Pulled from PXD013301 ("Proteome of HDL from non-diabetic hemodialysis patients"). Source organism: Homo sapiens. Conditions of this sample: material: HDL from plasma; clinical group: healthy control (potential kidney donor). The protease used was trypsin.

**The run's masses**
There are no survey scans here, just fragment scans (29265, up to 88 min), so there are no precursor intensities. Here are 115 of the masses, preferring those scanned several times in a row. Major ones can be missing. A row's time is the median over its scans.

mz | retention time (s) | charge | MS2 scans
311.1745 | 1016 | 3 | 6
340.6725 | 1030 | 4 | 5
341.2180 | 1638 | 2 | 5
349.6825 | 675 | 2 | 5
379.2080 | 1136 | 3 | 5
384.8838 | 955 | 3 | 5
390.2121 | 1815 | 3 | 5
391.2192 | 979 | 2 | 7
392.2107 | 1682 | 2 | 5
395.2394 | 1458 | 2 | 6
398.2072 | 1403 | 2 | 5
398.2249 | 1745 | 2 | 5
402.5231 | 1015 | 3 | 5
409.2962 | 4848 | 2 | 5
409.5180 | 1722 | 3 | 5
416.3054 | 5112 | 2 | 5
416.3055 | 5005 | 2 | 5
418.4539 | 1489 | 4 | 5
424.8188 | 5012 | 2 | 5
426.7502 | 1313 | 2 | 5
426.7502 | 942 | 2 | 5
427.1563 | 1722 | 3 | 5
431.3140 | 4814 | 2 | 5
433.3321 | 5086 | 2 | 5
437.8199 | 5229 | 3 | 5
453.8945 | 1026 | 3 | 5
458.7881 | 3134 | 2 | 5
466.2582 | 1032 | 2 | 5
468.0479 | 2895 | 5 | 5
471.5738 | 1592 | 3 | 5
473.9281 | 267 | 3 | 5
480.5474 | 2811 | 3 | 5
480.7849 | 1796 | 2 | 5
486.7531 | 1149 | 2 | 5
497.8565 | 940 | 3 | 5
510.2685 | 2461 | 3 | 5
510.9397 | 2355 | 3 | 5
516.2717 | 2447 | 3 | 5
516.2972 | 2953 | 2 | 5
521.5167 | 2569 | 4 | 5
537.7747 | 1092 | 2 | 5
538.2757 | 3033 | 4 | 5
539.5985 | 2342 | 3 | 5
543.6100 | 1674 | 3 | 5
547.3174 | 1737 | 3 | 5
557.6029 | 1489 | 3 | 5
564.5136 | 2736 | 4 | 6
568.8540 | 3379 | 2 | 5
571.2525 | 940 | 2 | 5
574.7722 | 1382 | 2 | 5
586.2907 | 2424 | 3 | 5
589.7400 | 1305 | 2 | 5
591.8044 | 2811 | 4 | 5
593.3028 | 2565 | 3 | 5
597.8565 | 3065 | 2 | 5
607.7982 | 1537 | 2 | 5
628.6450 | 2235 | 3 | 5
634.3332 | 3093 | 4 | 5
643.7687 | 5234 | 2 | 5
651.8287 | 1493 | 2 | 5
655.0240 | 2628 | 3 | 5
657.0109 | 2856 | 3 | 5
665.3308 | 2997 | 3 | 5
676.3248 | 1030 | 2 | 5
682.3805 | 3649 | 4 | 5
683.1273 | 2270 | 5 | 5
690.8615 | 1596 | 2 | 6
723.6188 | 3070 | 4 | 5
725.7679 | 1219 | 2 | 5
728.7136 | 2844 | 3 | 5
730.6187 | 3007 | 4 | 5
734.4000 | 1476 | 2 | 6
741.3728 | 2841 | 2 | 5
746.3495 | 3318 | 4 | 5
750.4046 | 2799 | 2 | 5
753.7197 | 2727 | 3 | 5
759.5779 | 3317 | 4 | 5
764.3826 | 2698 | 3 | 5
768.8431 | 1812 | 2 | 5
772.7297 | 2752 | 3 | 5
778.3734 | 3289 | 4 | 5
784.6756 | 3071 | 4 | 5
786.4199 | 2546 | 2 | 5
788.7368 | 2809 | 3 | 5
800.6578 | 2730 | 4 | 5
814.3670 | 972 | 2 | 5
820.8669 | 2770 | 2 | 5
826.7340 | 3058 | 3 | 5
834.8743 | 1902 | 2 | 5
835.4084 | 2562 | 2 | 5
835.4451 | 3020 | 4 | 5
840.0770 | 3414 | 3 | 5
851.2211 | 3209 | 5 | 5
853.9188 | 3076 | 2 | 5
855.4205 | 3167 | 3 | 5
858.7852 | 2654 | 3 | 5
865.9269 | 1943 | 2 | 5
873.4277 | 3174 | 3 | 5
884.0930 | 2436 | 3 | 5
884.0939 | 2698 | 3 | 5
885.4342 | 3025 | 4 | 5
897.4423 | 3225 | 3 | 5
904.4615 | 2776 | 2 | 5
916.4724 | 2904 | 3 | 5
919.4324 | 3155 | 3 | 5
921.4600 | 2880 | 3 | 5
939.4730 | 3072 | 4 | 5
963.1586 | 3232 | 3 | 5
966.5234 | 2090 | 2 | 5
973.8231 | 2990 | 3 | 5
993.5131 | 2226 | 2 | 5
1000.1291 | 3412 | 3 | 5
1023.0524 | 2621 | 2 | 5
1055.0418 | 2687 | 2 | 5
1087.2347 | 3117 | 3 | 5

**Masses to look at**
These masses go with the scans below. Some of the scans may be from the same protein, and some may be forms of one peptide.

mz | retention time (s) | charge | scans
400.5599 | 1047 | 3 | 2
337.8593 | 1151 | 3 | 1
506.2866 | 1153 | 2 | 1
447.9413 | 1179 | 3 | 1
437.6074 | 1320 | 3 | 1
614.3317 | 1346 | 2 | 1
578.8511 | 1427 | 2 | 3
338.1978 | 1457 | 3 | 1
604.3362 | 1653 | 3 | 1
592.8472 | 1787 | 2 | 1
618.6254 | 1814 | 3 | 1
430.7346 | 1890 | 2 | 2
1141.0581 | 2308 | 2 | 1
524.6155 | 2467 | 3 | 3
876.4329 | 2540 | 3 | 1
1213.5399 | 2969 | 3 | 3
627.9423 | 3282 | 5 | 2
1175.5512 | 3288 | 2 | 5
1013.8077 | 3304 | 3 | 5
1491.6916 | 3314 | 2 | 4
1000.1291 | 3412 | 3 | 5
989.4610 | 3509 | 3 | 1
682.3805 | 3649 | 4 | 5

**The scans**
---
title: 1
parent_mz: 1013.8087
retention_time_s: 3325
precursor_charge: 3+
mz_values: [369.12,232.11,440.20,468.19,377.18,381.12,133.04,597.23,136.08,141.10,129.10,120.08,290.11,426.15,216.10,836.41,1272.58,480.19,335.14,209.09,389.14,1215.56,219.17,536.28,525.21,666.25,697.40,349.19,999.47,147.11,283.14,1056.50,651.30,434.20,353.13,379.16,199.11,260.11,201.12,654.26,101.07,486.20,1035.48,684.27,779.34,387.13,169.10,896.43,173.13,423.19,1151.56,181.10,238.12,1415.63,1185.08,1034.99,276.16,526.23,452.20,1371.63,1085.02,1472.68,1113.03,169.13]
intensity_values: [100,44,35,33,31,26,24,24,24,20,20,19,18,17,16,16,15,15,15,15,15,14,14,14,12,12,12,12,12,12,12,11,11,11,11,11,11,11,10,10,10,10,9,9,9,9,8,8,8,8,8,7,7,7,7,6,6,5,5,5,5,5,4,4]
Candidate peptides:
  EPC[+57.0215]VESLVSQYFQTVTD[+57.0215]YGKDLM[+15.9949]EK (prob. 0.50)
  EPC[+57.0215]VESLVSQYFQTVTDYGK[+57.0215]DLM[+15.9949]EK (prob. 0.20)
Fragment annotation, assuming the first: b3-H2O at 369.12; b4-H2O at 468.19; internal FQT at 377.18; imm. C(cam) at 133.04; b5-H2O at 597.23; imm. Y at 136.08; y1-H2O at 129.10; imm. F at 120.08; y7 at 836.41; y10 at 1272.58; b2-H2O at 209.09; y4 at 536.28; internal YGK at 349.19; y8 at 999.47; y1 at 147.11; y5 at 651.30; internal SQY at 379.16; a2 at 199.11; imm. Q at 101.07; b4 at 486.20; b6-H2O at 684.27; b3 at 387.13; b8-H2O at 896.43; y3 at 423.19; y2 at 276.16; y11 at 1371.63; y12 at 1472.68; y18^2 at 1113.03

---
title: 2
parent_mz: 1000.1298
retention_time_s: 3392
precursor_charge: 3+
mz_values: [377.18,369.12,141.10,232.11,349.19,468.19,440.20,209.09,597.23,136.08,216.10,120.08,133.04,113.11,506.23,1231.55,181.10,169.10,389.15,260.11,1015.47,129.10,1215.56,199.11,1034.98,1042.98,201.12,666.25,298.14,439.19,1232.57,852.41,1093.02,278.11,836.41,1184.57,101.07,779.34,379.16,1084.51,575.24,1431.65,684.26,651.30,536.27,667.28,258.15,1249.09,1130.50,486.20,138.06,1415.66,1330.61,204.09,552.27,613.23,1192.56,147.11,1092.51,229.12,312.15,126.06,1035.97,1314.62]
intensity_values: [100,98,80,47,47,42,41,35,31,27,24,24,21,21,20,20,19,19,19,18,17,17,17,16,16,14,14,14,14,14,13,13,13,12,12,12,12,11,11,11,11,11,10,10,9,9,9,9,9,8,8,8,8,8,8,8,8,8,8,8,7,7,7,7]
Candidate peptides:
  EPC[+57.0215]VESLVSQYFQTVTDYGKDLM[+31.9898]EK (prob. 0.90)
Fragment annotation: internal FQT at 377.18; b3-H2O at 369.12; internal YGK at 349.19; b4-H2O at 468.19; b2-H2O at 209.09; b5-H2O at 597.23; imm. Y at 136.08; imm. F at 120.08; imm. C(cam) at 133.04; y10 at 1231.55; internal C[+57.0215]VE at 389.15; y8 at 1015.47; y1-H2O at 129.10; b21-NH3^2 at 1215.56; a2 at 199.11; y17^2 at 1042.98; y3 at 439.19; y7 at 852.41; imm. Q at 101.07; internal SQY at 379.16; y12 at 1431.65; b6-H2O at 684.26; y5 at 667.28; y2-H2O at 258.15; y9 at 1130.50; b4 at 486.20; y11 at 1330.61; y4 at 552.27; y20^2 at 1192.56; y1 at 147.11; y18^2 at 1092.51

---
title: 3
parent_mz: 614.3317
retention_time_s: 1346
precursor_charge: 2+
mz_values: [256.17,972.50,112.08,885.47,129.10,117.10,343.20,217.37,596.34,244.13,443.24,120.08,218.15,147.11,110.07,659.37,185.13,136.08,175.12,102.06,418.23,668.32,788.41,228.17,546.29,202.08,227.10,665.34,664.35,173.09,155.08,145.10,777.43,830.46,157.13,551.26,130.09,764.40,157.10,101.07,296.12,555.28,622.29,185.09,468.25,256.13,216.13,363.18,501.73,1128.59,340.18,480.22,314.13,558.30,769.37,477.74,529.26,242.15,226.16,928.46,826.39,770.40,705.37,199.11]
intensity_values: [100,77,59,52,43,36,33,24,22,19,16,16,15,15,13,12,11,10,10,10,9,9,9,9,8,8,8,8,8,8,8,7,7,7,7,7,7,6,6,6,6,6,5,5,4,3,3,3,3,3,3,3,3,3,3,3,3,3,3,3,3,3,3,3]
Candidate peptides:
  VK[+27.9949]SPELQAEAK (prob. 0.90)
Fragment annotation: b2 at 256.17; y9 at 972.50; y8 at 885.47; y1-H2O at 129.10; b3 at 343.20; internal K[+27.9949]S at 244.13; y8^2 at 443.24; y2 at 218.15; y1 at 147.11; y6 at 659.37; imm. E at 102.06; y4 at 418.23; internal PELQAE at 668.32; y7 at 788.41; a2 at 228.17; y5 at 546.29; internal PE at 227.10; y1-NH3 at 130.09; internal SP-CO at 157.10; imm. Q at 101.07; internal SPE-H2O at 296.12; internal SP at 185.09; internal PELQ at 468.25; internal K[+27.9949]S-CO at 216.13; y10 at 1128.59; internal PEL at 340.18; internal SPE at 314.13; y9-H2O^2 at 477.74; y5-NH3 at 529.26; internal LQ at 242.15; y7-H2O at 770.40; internal PE-CO at 199.11

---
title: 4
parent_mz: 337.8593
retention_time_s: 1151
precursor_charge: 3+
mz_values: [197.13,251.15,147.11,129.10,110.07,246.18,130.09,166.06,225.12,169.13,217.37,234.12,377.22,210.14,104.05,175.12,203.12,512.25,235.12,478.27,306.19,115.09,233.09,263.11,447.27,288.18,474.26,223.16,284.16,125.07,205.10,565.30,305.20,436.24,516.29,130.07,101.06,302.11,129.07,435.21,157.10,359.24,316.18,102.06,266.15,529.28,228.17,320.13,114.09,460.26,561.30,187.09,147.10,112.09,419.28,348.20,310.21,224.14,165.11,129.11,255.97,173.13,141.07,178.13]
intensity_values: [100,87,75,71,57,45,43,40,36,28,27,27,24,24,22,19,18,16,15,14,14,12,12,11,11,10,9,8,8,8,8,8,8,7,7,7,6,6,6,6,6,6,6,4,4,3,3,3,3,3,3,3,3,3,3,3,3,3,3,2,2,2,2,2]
Candidate peptides:
  IHPVSTMVK (prob. 0.99)
Fragment annotation: b2 at 251.15; y1 at 147.11; y1-H2O at 129.10; imm. H at 110.07; y2 at 246.18; y1-NH3 at 130.09; y3 at 377.22; imm. M at 104.05; y4 at 478.27; b4 at 447.27; a2 at 223.16; internal PVS at 284.16; y5 at 565.30; b5-H2O at 516.29; internal STM-H2O at 302.11; internal PVS-H2O at 266.15; y2-H2O at 228.17; internal STM at 320.13; y4-H2O at 460.26; a4 at 419.28; b3 at 348.20; b4^2 at 224.14

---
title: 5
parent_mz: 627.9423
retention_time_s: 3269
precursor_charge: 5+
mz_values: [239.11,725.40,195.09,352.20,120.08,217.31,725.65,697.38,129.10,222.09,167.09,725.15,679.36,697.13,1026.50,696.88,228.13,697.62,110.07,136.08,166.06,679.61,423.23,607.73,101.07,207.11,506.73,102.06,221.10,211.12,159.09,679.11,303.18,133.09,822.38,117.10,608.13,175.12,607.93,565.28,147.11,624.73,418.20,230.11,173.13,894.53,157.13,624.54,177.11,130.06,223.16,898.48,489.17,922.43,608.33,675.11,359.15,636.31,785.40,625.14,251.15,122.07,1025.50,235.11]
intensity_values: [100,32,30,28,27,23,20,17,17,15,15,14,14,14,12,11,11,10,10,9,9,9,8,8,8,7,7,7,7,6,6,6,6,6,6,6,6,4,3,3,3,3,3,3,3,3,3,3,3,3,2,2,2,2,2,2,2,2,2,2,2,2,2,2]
Candidate peptides: not identified

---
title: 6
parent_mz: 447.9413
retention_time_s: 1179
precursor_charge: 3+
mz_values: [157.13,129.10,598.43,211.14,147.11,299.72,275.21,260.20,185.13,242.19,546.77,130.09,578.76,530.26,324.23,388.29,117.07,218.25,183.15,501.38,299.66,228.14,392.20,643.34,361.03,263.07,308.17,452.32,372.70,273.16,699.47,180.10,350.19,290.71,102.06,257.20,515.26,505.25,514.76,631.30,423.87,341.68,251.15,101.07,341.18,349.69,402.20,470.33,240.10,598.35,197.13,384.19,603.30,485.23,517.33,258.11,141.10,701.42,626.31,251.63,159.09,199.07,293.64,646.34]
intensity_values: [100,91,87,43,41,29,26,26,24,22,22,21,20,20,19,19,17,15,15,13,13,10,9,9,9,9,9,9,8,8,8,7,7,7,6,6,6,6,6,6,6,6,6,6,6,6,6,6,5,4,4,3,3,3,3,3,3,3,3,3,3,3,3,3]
Candidate peptides:
  [+57.0215]-SKEQLTPLIKK (prob. 0.55)
  SK[+57.0215]EQLTPLIKK (prob. 0.15)
Fragment annotation, assuming the first: y1-H2O at 129.10; y5 at 598.43; y1 at 147.11; y5^2 at 299.72; y2 at 275.21; y1-NH3 at 130.09; b4 at 530.26; internal PLI at 324.23; y3 at 388.29; a1 at 117.07; y4 at 501.38; b5 at 643.34; internal PLIK at 452.32; b6^2 at 372.70; b2 at 273.16; y6 at 699.47; imm. E at 102.06; y2-H2O at 257.20; imm. Q at 101.07; b3 at 402.20; b10^2 at 598.35; b3-H2O at 384.19; b5-NH3 at 626.31

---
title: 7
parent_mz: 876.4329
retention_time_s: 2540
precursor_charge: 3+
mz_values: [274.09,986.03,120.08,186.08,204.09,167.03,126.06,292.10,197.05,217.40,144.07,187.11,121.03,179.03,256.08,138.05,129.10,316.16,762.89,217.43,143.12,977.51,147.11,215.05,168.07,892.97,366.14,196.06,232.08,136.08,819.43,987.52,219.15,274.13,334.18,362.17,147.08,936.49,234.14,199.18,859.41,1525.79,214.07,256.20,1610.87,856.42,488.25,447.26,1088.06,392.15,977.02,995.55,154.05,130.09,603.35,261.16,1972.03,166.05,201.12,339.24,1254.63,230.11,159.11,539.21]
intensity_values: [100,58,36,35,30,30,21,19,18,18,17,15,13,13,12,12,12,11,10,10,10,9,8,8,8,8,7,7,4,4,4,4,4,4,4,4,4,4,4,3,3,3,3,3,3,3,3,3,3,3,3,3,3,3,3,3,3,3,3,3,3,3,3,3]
Candidate peptides:
  VSFLSALEEYTKKLNTQ + O-linked sugar of composition HexNAc1Hex1NeuAc1 (+656.228 Da) (site open) (prob. 0.90)
Fragment annotation: oxonium NeuAc-H2O at 274.09; Y0^2 at 986.03; imm. F at 120.08; oxonium HexNAc-H2O at 186.08; oxonium HexNAc at 204.09; oxonium NeuAc at 292.10; oxonium HexNAc fragment at 144.07; b2 at 187.11; oxonium HexNAc fragment at 138.05; b3-H2O at 316.16; y13^2 at 762.89; oxonium HexNAc-2H2O at 168.07; y15^2 at 892.97; oxonium HexHexNAc at 366.14; imm. Y at 136.08; y14^2 at 819.43; b3 at 334.18; y3 at 362.17; y1 at 147.08; y16^2 at 936.49; b4 at 447.26; y8 at 995.55; y5 at 603.35; internal FL at 261.16; internal LS at 201.12; y2-H2O at 230.11; a2 at 159.11

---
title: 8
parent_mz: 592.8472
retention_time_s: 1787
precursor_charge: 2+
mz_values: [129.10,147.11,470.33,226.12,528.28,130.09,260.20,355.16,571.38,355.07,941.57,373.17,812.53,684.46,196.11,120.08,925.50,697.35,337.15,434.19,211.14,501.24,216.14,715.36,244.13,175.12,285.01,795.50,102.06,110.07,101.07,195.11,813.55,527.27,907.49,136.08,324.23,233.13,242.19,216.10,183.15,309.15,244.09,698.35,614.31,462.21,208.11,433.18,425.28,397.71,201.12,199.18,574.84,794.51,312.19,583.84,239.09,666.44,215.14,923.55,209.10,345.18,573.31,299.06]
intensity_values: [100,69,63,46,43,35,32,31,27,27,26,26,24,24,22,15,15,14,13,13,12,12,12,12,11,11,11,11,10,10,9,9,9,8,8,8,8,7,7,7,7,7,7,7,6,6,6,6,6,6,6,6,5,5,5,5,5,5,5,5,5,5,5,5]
Candidate peptides:
  [+27.9949]-SKEQLTPLIK (prob. 0.70)
  S[+27.9949]KEQLTPLIK (prob. 0.20)
Fragment annotation, assuming the first: y1-H2O at 129.10; y1 at 147.11; y4 at 470.33; b2-H2O at 226.12; y1-NH3 at 130.09; y2 at 260.20; b3-H2O at 355.16; y5 at 571.38; y8 at 941.57; b3 at 373.17; y7 at 812.53; y6 at 684.46; b8 at 925.50; b6-H2O at 697.35; internal PL at 211.14; b4 at 501.24; a2 at 216.14; b6 at 715.36; b2 at 244.13; y7-NH3 at 795.50; imm. E at 102.06; imm. Q at 101.07; b8-H2O at 907.49; internal PLI at 324.23; y2-H2O at 242.19; internal PL-CO at 183.15; b5 at 614.31; internal LTPL at 425.28; b7-H2O^2 at 397.71; y7-H2O at 794.51; internal LTP at 312.19; precursor-H2O^2 at 583.84; internal LT at 215.14; y8-H2O at 923.55; a3 at 345.18

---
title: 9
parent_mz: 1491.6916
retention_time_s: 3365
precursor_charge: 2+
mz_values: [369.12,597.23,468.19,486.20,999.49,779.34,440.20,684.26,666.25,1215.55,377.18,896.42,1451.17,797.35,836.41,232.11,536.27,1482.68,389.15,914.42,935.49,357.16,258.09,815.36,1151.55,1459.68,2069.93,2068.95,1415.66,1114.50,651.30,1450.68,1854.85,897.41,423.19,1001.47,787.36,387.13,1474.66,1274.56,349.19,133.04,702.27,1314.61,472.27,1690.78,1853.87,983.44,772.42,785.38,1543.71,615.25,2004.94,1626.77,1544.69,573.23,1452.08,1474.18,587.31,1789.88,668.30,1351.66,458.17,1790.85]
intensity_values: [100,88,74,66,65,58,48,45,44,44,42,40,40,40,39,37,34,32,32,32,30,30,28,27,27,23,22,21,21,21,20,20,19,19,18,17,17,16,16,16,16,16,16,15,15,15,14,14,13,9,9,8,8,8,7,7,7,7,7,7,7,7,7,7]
Against scan 2, this peptide measures about 16.00 Da lighter. The peaks in common include scan 2's b4. Shifted by that mass: that scan's y3 to 423.19, y4 to 536.27, y5 to 651.30, y7 to 836.41, y8 to 999.49.
Candidate peptides:
  EPC[+57.0215]VESLVSQYFQTVTDYGKDLM[+15.9949]EK (prob. 0.99)
Fragment annotation: b3-H2O at 369.12; b5-H2O at 597.23; b4-H2O at 468.19; b4 at 486.20; y8 at 999.49; b6-H2O at 684.26; y10 at 1215.55; internal FQT at 377.18; b8-H2O at 896.42; b7-H2O at 797.35; y7 at 836.41; y4 at 536.27; precursor-H2O^2 at 1482.68; internal C[+57.0215]VE at 389.15; b8 at 914.42; internal PC[+57.0215]V at 357.16; internal PC[+57.0215] at 258.09; b7 at 815.36; y10-CH4SO at 1151.55; precursor-CH4SO^2 at 1459.68; y17 at 2068.95; y12 at 1415.66; y9 at 1114.50; y5 at 651.30; y15 isotope at 1854.85; y3 at 423.19; b9 at 1001.47; a7 at 787.36; b3 at 387.13; b11-H2O at 1274.56; internal YGK at 349.19; imm. C(cam) at 133.04; b6 at 702.27; y11 at 1314.61; y4-CH4SO at 472.27; y14 at 1690.78; y15 at 1853.87; b9-H2O at 983.44; y13 at 1543.71; b5 at 615.25; y17-CH4SO at 2004.94; internal PC[+57.0215]VES at 573.23; y12-CH4SO at 1351.66

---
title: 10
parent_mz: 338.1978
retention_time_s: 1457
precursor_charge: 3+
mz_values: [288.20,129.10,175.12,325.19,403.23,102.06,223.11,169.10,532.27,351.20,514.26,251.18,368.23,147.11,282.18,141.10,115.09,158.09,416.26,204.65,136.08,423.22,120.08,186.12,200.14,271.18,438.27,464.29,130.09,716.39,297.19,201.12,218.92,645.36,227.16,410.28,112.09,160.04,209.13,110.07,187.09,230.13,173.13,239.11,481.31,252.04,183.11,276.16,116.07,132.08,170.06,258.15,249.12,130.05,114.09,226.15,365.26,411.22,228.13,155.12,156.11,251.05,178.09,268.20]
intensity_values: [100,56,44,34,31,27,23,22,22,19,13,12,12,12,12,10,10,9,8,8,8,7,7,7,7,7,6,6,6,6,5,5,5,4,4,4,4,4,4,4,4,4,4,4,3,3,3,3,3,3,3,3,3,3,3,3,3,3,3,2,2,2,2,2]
Candidate peptides:
  AKPALEDLR (prob. 0.95)
Fragment annotation: y2 at 288.20; y1 at 175.12; y3 at 403.23; imm. E at 102.06; internal PA at 169.10; y4 at 532.27; b4-NH3 at 351.20; y4-H2O at 514.26; b4 at 368.23; internal PAL at 282.18; internal PA-CO at 141.10; y1-NH3 at 158.09; b2 at 200.14; y2-NH3 at 271.18; b5-NH3 at 464.29; y6 at 716.39; b3 at 297.19; y5 at 645.36; internal KPAL at 410.28; imm. R-NH3 at 112.09; b5 at 481.31; b2-NH3 at 183.11; internal KP at 226.15; b8-NH3^2 at 411.22

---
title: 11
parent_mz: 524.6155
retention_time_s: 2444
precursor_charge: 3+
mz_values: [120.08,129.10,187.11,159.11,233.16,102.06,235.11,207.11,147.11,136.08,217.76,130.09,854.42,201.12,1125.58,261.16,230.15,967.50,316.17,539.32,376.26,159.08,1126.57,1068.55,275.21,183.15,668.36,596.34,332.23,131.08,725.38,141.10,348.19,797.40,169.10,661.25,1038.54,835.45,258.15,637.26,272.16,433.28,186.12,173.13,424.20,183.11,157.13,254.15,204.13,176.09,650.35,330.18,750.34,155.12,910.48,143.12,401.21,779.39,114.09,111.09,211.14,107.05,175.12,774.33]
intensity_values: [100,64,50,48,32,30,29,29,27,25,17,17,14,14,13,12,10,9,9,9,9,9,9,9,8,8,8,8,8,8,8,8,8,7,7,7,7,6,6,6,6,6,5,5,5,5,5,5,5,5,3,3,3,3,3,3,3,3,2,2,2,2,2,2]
Candidate peptides:
  VSFLSALE[+57.0215]EYTKK (prob. 0.40)
  VSFLSALEEYTK[+57.0215]K (prob. 0.20)
  VSFLSALEE[+57.0215]YTKK (prob. 0.05)
Fragment annotation, assuming the first: imm. F at 120.08; y1-H2O at 129.10; b2 at 187.11; a2 at 159.11; imm. E at 102.06; internal SF at 235.11; internal SF-CO at 207.11; y1 at 147.11; imm. Y at 136.08; y1-NH3 at 130.09; y6 at 854.42; internal LS at 201.12; y9 at 1125.58; y4-H2O^2 at 261.16; internal TK at 230.15; y7 at 967.50; b3-H2O at 316.17; y4 at 539.32; y3 at 376.26; internal SA at 159.08; y2 at 275.21; y5 at 668.36; internal SA-CO at 131.08; internal SFL at 348.19; b2-H2O at 169.10; y8 at 1038.54; internal LSA at 272.16; internal LS-CO at 173.13; internal LS-H2O at 183.11; internal LSA-H2O at 254.15; y5-H2O at 650.35; internal SFL-H2O at 330.18

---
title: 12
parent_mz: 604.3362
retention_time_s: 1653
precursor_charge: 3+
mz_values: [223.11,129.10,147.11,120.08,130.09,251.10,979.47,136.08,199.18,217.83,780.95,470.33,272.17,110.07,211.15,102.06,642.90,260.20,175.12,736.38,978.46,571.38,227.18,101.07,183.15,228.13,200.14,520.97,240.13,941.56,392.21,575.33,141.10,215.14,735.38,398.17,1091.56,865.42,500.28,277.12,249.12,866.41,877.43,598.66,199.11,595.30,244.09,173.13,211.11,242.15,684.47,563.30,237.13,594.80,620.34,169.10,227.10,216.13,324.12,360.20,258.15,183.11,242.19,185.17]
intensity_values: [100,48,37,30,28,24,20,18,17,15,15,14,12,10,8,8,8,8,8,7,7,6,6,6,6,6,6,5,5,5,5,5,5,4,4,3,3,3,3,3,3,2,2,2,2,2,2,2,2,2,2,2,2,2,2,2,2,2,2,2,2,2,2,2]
Candidate peptides:
  SYFEKSKEQLTPLIK (prob. 0.99)
Fragment annotation: a2 at 223.11; y1-H2O at 129.10; y1 at 147.11; imm. F at 120.08; y1-NH3 at 130.09; b2 at 251.10; imm. Y at 136.08; internal LI-CO at 199.18; y13^2 at 780.95; y4 at 470.33; internal PL at 211.15; imm. E at 102.06; y11^2 at 642.90; y2 at 260.20; y5 at 571.38; internal LI at 227.18; imm. Q at 101.07; internal PL-CO at 183.15; y13^3 at 520.97; internal EK-H2O at 240.13; y8 at 941.56; y14^3 at 575.33; internal LT at 215.14; b3 at 398.17; internal FE at 277.12; internal FE-CO at 249.12; precursor-NH3^3 at 598.66; internal TP at 199.11; internal QL at 242.15; y6 at 684.47; internal KS at 216.13; internal EK at 258.15; y2-H2O at 242.19

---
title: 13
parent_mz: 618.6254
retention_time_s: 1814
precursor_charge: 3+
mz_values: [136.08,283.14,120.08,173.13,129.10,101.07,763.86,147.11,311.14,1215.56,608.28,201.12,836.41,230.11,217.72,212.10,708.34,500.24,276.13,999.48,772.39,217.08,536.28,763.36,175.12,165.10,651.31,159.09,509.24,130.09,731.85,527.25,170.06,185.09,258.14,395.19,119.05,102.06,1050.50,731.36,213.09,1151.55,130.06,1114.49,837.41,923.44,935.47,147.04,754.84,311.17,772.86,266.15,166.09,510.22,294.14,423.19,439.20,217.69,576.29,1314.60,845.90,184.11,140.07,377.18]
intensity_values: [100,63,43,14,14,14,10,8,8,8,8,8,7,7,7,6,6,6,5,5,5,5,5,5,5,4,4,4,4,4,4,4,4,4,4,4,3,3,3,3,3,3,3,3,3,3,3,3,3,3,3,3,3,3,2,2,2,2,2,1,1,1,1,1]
Relative to scan 9, the neutral mass is about 1128.51 Da lighter. Shared peaks include that scan's y3, y4, y5, y7, y8, y9 and y10.
Candidate peptides:
  YFQTVTDYGKDLM[+15.9949]EK (prob. 0.99)
Fragment annotation: imm. Y at 136.08; a2 at 283.14; imm. F at 120.08; internal TV-CO at 173.13; y1-H2O at 129.10; imm. Q at 101.07; y13-NH3^2 at 763.86; y1 at 147.11; b2 at 311.14; y10 at 1215.56; y10^2 at 608.28; internal TV at 201.12; y7 at 836.41; internal QT at 230.11; y3^2 at 212.10; y12^2 at 708.34; y8^2 at 500.24; y8 at 999.48; internal TD at 217.08; y4 at 536.28; y13-H2O^2 at 763.36; y5 at 651.31; y1-NH3 at 130.09; y2-H2O at 258.14; imm. E at 102.06; y9 at 1114.49; y14-NH3^2 at 837.41; y3 at 423.19; b3 at 439.20; y10-CH4SO^2 at 576.29; y14^2 at 845.90; internal FQT at 377.18

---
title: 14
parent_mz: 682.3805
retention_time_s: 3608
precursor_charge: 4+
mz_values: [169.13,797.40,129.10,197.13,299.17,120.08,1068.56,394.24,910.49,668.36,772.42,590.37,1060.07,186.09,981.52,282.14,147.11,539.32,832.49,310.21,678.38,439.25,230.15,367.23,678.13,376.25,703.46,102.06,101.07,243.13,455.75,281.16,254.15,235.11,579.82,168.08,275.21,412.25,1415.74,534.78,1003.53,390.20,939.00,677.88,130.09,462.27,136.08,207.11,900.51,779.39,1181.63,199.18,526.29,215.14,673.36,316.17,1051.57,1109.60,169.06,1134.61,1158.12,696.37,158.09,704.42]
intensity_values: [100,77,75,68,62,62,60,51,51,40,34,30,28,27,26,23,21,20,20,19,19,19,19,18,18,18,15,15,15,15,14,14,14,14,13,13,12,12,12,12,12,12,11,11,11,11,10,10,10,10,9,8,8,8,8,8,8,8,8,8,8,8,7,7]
Candidate peptides:
  QGLLPVLESFKVSFLSALEEYTKK (prob. 0.99)
Fragment annotation: internal PV-CO at 169.13; y6 at 797.40; y1-H2O at 129.10; internal PV at 197.13; b3 at 299.17; imm. F at 120.08; y9 at 1068.56; b4-H2O at 394.24; y7 at 910.49; y5 at 668.36; y20^3 at 772.42; b6-H2O at 590.37; y18^2 at 1060.07; b2 at 186.09; y8 at 981.52; b3-NH3 at 282.14; y1 at 147.11; y4 at 539.32; b8-H2O at 832.49; internal LPV at 310.21; precursor-NH3^4 isotope at 678.38; internal PVLE at 439.25; internal TK at 230.15; precursor-NH3^4 at 678.13; y3 at 376.25; imm. E at 102.06; a1 at 101.07; internal LE at 243.13; y7^2 at 455.75; b3-H2O at 281.16; internal SF at 235.11; b2-H2O at 168.08; y2 at 275.21; b4 at 412.25; y12 at 1415.74; y9^2 at 534.78; y17^2 at 1003.53; y6-H2O^2 at 390.20; y16^2 at 939.00; precursor-H2O^4 at 677.88; y1-NH3 at 130.09; internal SFKV at 462.27; imm. Y at 136.08; internal SF-CO at 207.11; b17-NH3^2 at 900.51; y6-H2O at 779.39; y10 at 1181.63; internal PVLES at 526.29; internal LE-CO at 215.14; internal PVLESF at 673.36; y19^2 at 1109.60; b2-NH3 at 169.06; y20^2 at 1158.12; a2 at 158.09

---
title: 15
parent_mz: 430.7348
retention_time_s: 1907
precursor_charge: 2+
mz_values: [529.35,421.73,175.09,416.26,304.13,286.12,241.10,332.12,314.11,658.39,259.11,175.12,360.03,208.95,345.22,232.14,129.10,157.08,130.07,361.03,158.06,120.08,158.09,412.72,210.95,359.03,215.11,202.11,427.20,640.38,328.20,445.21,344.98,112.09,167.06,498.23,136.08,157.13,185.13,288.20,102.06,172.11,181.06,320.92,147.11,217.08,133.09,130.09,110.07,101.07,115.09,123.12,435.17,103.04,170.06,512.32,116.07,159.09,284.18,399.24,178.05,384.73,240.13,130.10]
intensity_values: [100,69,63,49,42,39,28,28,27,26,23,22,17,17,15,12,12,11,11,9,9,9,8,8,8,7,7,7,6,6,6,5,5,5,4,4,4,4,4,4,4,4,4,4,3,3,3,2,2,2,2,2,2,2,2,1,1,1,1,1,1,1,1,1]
Candidate peptides:
  AMELAVAR (prob. 0.99)
Fragment annotation: y5 at 529.35; precursor-H2O^2 at 421.73; y4 at 416.26; a3 at 304.13; b3 at 332.12; b3-H2O at 314.11; y6 at 658.39; y1 at 175.12; y3 at 345.22; y1-NH3 at 158.09; b4-H2O at 427.20; y6-H2O at 640.38; y3-NH3 at 328.20; b4 at 445.21; imm. R-NH3 at 112.09; internal LA-CO at 157.13; internal LA at 185.13; imm. E at 102.06; y5-NH3 at 512.32

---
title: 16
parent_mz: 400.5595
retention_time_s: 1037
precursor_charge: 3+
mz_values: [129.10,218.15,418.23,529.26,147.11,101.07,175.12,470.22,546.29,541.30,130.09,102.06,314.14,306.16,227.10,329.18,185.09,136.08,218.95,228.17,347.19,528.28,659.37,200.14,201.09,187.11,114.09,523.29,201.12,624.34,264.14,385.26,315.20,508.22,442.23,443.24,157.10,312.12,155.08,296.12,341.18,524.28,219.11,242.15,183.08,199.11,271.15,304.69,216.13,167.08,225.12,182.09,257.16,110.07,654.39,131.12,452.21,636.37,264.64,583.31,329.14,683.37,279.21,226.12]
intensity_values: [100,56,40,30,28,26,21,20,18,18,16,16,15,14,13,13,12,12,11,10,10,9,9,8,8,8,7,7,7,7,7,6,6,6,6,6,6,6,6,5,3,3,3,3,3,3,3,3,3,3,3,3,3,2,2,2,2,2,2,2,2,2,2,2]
Against scan 3, this peptide measures about 27.99 Da lighter. Recurring here: scan 3's y1, y2, y4, y5, y6 and y8^2. Moved by the same mass: that scan's b2 to 228.17, b3 to 315.20.
Candidate peptides:
  VKSPELQAEAK (prob. 0.99)
Fragment annotation: y1-H2O at 129.10; y2 at 218.15; y4 at 418.23; y5-NH3 at 529.26; y1 at 147.11; imm. Q at 101.07; y5 at 546.29; b5 at 541.30; y1-NH3 at 130.09; imm. E at 102.06; internal SPE at 314.14; internal PE at 227.10; y3-H2O at 329.18; internal SP at 185.09; b2 at 228.17; y3 at 347.19; y5-H2O at 528.28; y6 at 659.37; y2-H2O at 200.14; internal AE at 201.09; b5-H2O at 523.29; y2-NH3 at 201.12; b3 at 315.20; internal KSPE at 442.23; y8^2 at 443.24; internal SP-CO at 157.10; internal SPE-H2O at 296.12; b5-NH3 at 524.28; internal LQ at 242.15; internal AE-H2O at 183.08; internal PE-CO at 199.11; b5^2 at 271.15; internal KS at 216.13; internal SP-H2O at 167.08; b6 at 654.39; b6-H2O at 636.37; y5-H2O^2 at 264.64; internal QAE at 329.14

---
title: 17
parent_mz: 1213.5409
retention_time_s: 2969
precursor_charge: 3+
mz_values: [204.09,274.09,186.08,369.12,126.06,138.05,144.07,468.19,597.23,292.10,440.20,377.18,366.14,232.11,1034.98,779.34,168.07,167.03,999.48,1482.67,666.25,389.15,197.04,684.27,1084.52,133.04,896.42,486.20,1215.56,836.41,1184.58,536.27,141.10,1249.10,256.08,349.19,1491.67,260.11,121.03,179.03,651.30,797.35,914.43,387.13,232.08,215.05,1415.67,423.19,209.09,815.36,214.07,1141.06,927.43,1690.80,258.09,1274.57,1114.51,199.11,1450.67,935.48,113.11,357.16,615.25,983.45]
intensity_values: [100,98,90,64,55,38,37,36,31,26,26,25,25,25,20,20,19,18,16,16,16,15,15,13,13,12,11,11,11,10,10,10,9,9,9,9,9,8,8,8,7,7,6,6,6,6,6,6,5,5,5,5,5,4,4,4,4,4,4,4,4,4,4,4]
Candidate peptides: no peptide assigned

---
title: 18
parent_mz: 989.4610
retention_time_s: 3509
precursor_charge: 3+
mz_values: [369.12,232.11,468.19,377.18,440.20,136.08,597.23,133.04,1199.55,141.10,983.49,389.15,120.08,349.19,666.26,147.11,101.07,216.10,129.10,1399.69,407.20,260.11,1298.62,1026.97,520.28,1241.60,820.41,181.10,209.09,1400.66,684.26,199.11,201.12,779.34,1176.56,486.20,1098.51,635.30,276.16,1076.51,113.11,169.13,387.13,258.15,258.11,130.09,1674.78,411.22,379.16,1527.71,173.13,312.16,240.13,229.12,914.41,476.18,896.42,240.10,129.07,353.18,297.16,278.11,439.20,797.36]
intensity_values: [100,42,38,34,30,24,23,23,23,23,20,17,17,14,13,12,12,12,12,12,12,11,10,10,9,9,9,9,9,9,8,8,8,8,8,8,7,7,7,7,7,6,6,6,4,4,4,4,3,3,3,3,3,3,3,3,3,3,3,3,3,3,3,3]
Relative to scan 9, the neutral mass is about 16.01 Da lighter. Recurring here: that scan's b3, b4 and b8. Shifted by that mass: scan 9's y4 to 520.28, y5 to 635.30, y7 to 820.41, y8 to 983.49, y9 to 1098.51.
Candidate peptides:
  EPC[+57.0215]VESLVSQYFQTVTDYGKDLMEK (prob. 0.99)
Fragment annotation: b3-H2O at 369.12; internal C[+57.0215]V-CO at 232.11; b4-H2O at 468.19; internal FQT at 377.18; imm. Y at 136.08; b5-H2O at 597.23; imm. C(cam) at 133.04; y10 at 1199.55; y8 at 983.49; internal C[+57.0215]VE at 389.15; imm. F at 120.08; internal YGK at 349.19; y1 at 147.11; imm. Q at 101.07; internal SQ at 216.10; y1-H2O at 129.10; y12 at 1399.69; y3 at 407.20; internal C[+57.0215]V at 260.11; y11 at 1298.62; y17^2 at 1026.97; y4 at 520.28; y7 at 820.41; b2-H2O at 209.09; b6-H2O at 684.26; a2 at 199.11; internal SL at 201.12; y20^2 at 1176.56; b4 at 486.20; y9 at 1098.51; y5 at 635.30; y2 at 276.16; y18^2 at 1076.51; b3 at 387.13; y2-H2O at 258.15; y1-NH3 at 130.09; y14 at 1674.78; internal SQY at 379.16; y13 at 1527.71; internal SL-CO at 173.13; internal VE at 229.12; b8 at 914.41; internal C[+57.0215]VES at 476.18; b8-H2O at 896.42; internal QYF at 439.20; b7-H2O at 797.36

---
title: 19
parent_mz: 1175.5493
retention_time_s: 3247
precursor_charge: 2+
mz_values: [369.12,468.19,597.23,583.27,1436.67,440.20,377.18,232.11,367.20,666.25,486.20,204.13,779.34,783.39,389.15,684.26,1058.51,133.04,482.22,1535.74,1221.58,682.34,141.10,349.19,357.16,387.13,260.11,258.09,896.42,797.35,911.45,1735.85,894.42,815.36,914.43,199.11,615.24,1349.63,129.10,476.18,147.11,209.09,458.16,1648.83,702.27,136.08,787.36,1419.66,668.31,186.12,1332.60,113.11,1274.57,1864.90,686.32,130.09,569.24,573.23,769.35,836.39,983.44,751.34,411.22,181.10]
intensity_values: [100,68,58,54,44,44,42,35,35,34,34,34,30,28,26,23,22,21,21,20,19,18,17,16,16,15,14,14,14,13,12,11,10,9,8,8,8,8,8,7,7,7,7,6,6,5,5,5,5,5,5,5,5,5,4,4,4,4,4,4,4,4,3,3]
Relative to scan 18, this peptide measures about 616.28 Da lighter. The peaks in common include that scan's b3, b4 and y1. Moved by the same mass: scan 18's y7 to 204.13 (y2 here), y9 to 482.22 (y4 here), y10 to 583.27 (y5 here), y11 to 682.34 (y6 here), y13 to 911.45 (y8 here).
Candidate peptides:
  EPC[+57.0215]VESLVSQYFQTVTDYGK (prob. 0.99)
Fragment annotation: b3-H2O at 369.12; b4-H2O at 468.19; b5-H2O at 597.23; y5 at 583.27; y12 at 1436.67; internal FQT at 377.18; internal C[+57.0215]V-CO at 232.11; y3 at 367.20; b4 at 486.20; y2 at 204.13; y7 at 783.39; internal C[+57.0215]VE at 389.15; b6-H2O at 684.26; y9 at 1058.51; imm. C(cam) at 133.04; y4 at 482.22; y13 at 1535.74; y10 at 1221.58; y6 at 682.34; y3-H2O at 349.19; internal PC[+57.0215]V at 357.16; b3 at 387.13; internal C[+57.0215]V at 260.11; internal PC[+57.0215] at 258.09; b8-H2O at 896.42; b7-H2O at 797.35; y8 at 911.45; y15 at 1735.85; y8-NH3 at 894.42; b7 at 815.36; b8 at 914.43; a2 at 199.11; b5 at 615.24; y11 at 1349.63; y1-H2O at 129.10; internal C[+57.0215]VES at 476.18; y1 at 147.11; b2-H2O at 209.09; y14 at 1648.83; b6 at 702.27; imm. Y at 136.08; a7 at 787.36; y2-H2O at 186.12; y11-NH3 at 1332.60; b11-H2O at 1274.57; y16 at 1864.90; internal PC[+57.0215]VESL at 686.32; y1-NH3 at 130.09; internal PC[+57.0215]VES at 573.23; b9-H2O at 983.44

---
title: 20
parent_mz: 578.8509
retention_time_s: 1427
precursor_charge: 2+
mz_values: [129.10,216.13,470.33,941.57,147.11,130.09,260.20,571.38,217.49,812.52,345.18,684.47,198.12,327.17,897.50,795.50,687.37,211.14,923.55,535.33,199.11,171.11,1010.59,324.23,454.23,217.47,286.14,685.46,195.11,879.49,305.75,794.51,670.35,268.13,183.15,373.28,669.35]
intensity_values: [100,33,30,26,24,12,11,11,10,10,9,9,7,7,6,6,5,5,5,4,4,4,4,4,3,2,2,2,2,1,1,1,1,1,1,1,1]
Relative to scan 12, the neutral mass is about 654.30 Da lighter. Recurring here: that scan's y1, y2, y4, y5, y6 and y8.
Candidate peptides:
  SKEQLTPLIK (prob. 0.99)
Fragment annotation: y1-H2O at 129.10; b2 at 216.13; y4 at 470.33; y8 at 941.57; y1 at 147.11; y1-NH3 at 130.09; y2 at 260.20; y5 at 571.38; y7 at 812.52; b3 at 345.18; y6 at 684.47; b2-H2O at 198.12; b3-H2O at 327.17; b8 at 897.50; y7-NH3 at 795.50; b6 at 687.37; internal PL at 211.14; y8-H2O at 923.55; y9^2 at 535.33; b2-NH3 at 199.11; b9 at 1010.59; internal PLI at 324.23; b8-H2O at 879.49; y7-H2O at 794.51; internal PL-CO at 183.15; y3 at 373.28; b6-H2O at 669.35

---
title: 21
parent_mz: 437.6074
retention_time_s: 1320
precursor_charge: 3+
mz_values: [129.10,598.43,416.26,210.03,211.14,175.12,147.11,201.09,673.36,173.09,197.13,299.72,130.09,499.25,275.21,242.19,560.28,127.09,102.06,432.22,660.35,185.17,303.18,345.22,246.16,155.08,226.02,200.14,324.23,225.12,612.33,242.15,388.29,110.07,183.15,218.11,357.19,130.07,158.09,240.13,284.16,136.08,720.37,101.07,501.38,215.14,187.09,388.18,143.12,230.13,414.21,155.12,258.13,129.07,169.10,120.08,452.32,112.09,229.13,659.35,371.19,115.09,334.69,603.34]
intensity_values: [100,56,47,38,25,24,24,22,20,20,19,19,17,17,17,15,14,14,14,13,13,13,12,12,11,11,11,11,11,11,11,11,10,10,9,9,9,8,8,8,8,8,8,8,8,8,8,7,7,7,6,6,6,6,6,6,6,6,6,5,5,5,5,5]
Candidate peptides:
  [+26.0157]-SKEQLTPLIKK (prob. 0.85)
Fragment annotation: y1-H2O at 129.10; y5 at 598.43; y1 at 147.11; y5^2 at 299.72; y1-NH3 at 130.09; b4 at 499.25; y2 at 275.21; imm. E at 102.06; internal PLI at 324.23; b2-NH3 at 225.12; b5 at 612.33; b2 at 242.15; y3 at 388.29; b6^2 at 357.19; imm. Q at 101.07; y4 at 501.38; internal PLIK at 452.32; b3 at 371.19

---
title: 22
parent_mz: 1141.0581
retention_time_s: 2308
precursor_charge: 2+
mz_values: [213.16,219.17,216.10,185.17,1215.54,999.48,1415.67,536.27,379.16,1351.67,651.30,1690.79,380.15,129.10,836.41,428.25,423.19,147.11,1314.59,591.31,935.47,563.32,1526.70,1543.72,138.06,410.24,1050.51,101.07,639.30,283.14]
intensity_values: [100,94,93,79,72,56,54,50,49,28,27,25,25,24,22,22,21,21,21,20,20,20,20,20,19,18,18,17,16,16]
Compared with scan 13, this peptide measures about 427.25 Da heavier. Shared peaks include scan 13's y1, y3, y4, y5, y7, y8 and y10.
Candidate peptides:
  LVSQYFQTVTDYGKDLM[+15.9949]EK (prob. 0.99)
Fragment annotation: b2 at 213.16; internal SQ at 216.10; a2 at 185.17; y10 at 1215.54; y8 at 999.48; y12 at 1415.67; y4 at 536.27; y12-CH4SO at 1351.67; y5 at 651.30; y14 at 1690.79; internal TDY at 380.15; y1-H2O at 129.10; y7 at 836.41; b4 at 428.25; y3 at 423.19; y1 at 147.11; y11 at 1314.59; b5 at 591.31; a5 at 563.32; y13-NH3 at 1526.70; y13 at 1543.72; b4-H2O at 410.24; y9-CH4SO at 1050.51; imm. Q at 101.07

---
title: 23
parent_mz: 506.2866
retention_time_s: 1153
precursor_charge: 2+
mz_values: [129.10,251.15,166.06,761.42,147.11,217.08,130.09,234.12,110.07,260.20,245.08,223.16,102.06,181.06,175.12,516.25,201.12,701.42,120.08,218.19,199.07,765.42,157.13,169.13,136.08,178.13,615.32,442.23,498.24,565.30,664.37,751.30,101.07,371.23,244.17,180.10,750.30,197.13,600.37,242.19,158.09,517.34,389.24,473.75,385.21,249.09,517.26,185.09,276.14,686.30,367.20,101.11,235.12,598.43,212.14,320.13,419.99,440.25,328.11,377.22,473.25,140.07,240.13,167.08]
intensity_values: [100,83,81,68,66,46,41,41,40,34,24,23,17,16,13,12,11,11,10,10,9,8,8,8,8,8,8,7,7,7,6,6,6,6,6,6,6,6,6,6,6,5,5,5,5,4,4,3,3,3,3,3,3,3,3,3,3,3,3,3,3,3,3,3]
Same neutral mass as scan 4, at another charge and at about the same time. Recurring here: scan 4's b2, y1, y3 and y5.
Candidate peptides:
  IHPVSTMVK (prob. 0.99)
Fragment annotation: y1-H2O at 129.10; b2 at 251.15; y7 at 761.42; y1 at 147.11; y1-NH3 at 130.09; imm. H at 110.07; a2 at 223.16; internal PVSTM at 516.25; internal PVSTMV at 615.32; y5 at 565.30; y6 at 664.37; internal PVST at 385.21; imm. K at 101.11; internal STM at 320.13; y3 at 377.22

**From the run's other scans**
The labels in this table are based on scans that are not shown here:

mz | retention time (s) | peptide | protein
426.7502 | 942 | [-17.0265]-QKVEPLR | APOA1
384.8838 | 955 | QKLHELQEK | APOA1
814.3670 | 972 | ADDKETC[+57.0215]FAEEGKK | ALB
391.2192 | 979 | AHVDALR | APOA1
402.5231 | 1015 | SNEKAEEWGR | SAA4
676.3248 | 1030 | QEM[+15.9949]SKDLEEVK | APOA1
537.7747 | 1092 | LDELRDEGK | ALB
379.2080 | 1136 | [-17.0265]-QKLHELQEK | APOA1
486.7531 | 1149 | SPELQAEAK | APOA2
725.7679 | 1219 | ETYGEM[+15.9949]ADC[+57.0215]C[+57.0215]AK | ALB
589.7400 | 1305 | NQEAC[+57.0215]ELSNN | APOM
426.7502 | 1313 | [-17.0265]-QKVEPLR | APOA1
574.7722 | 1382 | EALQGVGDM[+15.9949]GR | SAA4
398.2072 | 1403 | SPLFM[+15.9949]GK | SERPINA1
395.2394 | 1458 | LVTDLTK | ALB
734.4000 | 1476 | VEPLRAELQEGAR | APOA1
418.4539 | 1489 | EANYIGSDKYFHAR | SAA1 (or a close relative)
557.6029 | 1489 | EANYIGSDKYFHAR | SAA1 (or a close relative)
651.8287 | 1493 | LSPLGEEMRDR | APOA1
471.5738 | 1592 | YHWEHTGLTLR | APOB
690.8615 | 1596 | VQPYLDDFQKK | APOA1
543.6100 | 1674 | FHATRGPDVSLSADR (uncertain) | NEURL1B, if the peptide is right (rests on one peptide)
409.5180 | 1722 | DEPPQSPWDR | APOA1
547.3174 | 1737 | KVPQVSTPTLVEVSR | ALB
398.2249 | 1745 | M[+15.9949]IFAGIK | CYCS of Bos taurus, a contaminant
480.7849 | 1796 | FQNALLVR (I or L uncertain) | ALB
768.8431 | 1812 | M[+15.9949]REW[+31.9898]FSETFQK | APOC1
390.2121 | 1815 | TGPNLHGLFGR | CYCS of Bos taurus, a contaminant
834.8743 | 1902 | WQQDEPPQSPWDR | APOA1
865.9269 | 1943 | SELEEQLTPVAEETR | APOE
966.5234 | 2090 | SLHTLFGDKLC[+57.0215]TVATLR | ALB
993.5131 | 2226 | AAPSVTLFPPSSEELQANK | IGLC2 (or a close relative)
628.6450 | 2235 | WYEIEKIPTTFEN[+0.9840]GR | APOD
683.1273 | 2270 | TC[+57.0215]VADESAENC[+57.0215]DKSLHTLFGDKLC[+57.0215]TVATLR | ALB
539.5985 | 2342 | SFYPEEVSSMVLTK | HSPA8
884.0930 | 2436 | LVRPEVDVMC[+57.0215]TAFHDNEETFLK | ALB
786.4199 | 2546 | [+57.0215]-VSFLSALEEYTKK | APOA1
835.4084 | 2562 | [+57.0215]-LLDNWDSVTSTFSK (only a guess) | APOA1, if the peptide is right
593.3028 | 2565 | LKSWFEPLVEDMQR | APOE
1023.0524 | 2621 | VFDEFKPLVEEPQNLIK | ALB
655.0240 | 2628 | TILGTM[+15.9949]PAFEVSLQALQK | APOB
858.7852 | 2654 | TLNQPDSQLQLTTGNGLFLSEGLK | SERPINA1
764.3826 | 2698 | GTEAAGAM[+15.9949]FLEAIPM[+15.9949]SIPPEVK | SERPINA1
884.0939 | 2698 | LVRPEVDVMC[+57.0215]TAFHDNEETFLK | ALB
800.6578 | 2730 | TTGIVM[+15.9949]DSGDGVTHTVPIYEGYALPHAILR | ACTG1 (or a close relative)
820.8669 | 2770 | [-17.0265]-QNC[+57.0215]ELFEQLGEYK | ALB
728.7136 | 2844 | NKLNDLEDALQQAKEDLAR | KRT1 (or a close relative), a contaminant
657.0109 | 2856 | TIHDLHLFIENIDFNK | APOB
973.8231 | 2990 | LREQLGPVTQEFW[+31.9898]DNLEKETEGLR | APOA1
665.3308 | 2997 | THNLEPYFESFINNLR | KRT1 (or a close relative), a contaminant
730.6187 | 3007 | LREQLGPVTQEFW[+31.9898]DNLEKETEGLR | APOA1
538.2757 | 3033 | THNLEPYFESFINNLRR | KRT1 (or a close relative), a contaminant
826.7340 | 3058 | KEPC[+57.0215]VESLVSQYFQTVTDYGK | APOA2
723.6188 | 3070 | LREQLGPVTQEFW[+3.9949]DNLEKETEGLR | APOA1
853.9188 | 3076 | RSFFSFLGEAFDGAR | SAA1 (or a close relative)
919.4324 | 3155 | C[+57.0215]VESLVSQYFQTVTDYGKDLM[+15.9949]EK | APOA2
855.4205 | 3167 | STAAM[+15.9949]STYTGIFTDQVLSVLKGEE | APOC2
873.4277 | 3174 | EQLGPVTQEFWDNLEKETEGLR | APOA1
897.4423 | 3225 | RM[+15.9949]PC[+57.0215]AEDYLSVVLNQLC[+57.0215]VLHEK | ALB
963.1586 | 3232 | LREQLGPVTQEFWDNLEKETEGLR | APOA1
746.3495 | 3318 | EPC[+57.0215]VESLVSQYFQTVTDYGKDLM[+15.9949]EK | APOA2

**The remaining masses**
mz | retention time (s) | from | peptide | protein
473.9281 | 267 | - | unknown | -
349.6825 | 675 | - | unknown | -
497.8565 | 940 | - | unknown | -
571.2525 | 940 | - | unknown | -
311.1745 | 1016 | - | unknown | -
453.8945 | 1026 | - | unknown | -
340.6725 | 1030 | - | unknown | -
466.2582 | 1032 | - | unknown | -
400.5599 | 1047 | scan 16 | VKSPELQAEAK | APOA2
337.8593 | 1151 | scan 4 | IHPVSTMVK | LDHB
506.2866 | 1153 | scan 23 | IHPVSTMVK | LDHB
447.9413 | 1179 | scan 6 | [+57.0215]-SKEQLTPLIKK (uncertain) | APOA2, if the peptide is right
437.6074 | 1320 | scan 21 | [+26.0157]-SKEQLTPLIKK | APOA2
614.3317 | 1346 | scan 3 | VK[+27.9949]SPELQAEAK | APOA2
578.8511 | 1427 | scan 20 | SKEQLTPLIK | APOA2
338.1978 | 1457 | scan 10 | AKPALEDLR | APOA1
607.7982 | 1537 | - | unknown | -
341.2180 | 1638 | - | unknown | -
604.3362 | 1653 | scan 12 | SYFEKSKEQLTPLIK | APOA2
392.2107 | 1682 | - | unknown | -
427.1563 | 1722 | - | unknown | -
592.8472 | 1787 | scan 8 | [+27.9949]-SKEQLTPLIK (site uncertain) | APOA2
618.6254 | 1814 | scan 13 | YFQTVTDYGKDLM[+15.9949]EK | APOA2
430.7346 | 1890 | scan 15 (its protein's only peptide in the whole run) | AMELAVAR | CCDC40 (rests on one peptide)
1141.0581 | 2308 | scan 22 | LVSQYFQTVTDYGKDLM[+15.9949]EK | APOA2
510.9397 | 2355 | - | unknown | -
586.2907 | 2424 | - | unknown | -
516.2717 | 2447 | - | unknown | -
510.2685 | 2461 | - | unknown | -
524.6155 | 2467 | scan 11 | VSFLSALE[+57.0215]EYTKK (only a guess) | APOA1, if the peptide is right
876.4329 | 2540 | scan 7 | VSFLSALEEYTKKLNTQ + O-linked sugar of composition HexNAc1Hex1NeuAc1 (+656.228 Da) (site open) | APOA1
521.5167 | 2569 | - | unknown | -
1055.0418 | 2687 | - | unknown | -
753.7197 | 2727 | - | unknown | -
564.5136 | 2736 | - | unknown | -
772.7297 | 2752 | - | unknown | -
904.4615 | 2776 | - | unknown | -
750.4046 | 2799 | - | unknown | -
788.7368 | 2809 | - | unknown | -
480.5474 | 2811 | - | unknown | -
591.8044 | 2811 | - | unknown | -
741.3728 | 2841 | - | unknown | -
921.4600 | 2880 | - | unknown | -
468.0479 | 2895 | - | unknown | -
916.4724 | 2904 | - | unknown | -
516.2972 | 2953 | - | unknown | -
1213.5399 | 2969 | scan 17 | unknown | -
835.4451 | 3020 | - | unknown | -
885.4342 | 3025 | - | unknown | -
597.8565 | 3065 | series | likely an ethoxylated polymer, one of a series 44.026 Da apart in neutral mass | -
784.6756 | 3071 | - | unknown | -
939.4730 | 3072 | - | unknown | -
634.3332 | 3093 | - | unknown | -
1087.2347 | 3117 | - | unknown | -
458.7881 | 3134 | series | likely an ethoxylated polymer, one of a series 44.026 Da apart in neutral mass | -
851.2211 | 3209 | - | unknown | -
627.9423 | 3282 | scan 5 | unknown | -
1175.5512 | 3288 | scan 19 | EPC[+57.0215]VESLVSQYFQTVTDYGK | APOA2
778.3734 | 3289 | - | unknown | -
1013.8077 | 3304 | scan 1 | EPC[+57.0215]VESLVSQYFQTVTD[+57.0215]YGKDLM[+15.9949]EK (only a guess) | APOA2, if the peptide is right
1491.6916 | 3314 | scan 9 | EPC[+57.0215]VESLVSQYFQTVTDYGKDLM[+15.9949]EK | APOA2
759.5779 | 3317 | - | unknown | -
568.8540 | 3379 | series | likely an ethoxylated polymer, one of a series 44.026 Da apart in neutral mass | -
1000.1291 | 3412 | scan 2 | EPC[+57.0215]VESLVSQYFQTVTDYGKDLM[+31.9898]EK | APOA2
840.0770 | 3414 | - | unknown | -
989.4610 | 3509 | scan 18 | EPC[+57.0215]VESLVSQYFQTVTDYGKDLMEK | APOA2
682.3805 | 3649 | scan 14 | QGLLPVLESFKVSFLSALEEYTKK | APOA1
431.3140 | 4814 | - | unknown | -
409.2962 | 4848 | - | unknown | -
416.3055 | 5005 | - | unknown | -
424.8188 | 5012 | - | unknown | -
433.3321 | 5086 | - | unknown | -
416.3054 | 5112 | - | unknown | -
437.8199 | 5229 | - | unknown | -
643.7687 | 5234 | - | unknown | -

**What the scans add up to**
- Scans 2, 3, 8, 9, 12, 13, 16, 18, 19, 20, 21 and 22: 8 peptides of Apolipoprotein A-II (APOA2, P02652). These scans cover residues 27-78 of its 100 residues. Scans 1 and 6 may belong here too.
- Scans 7, 10 and 14: 3 peptides of Apolipoprotein A-I (APOA1, P02647). These scans cover residues 231-267 of its 267 residues. Scan 11 may belong here too.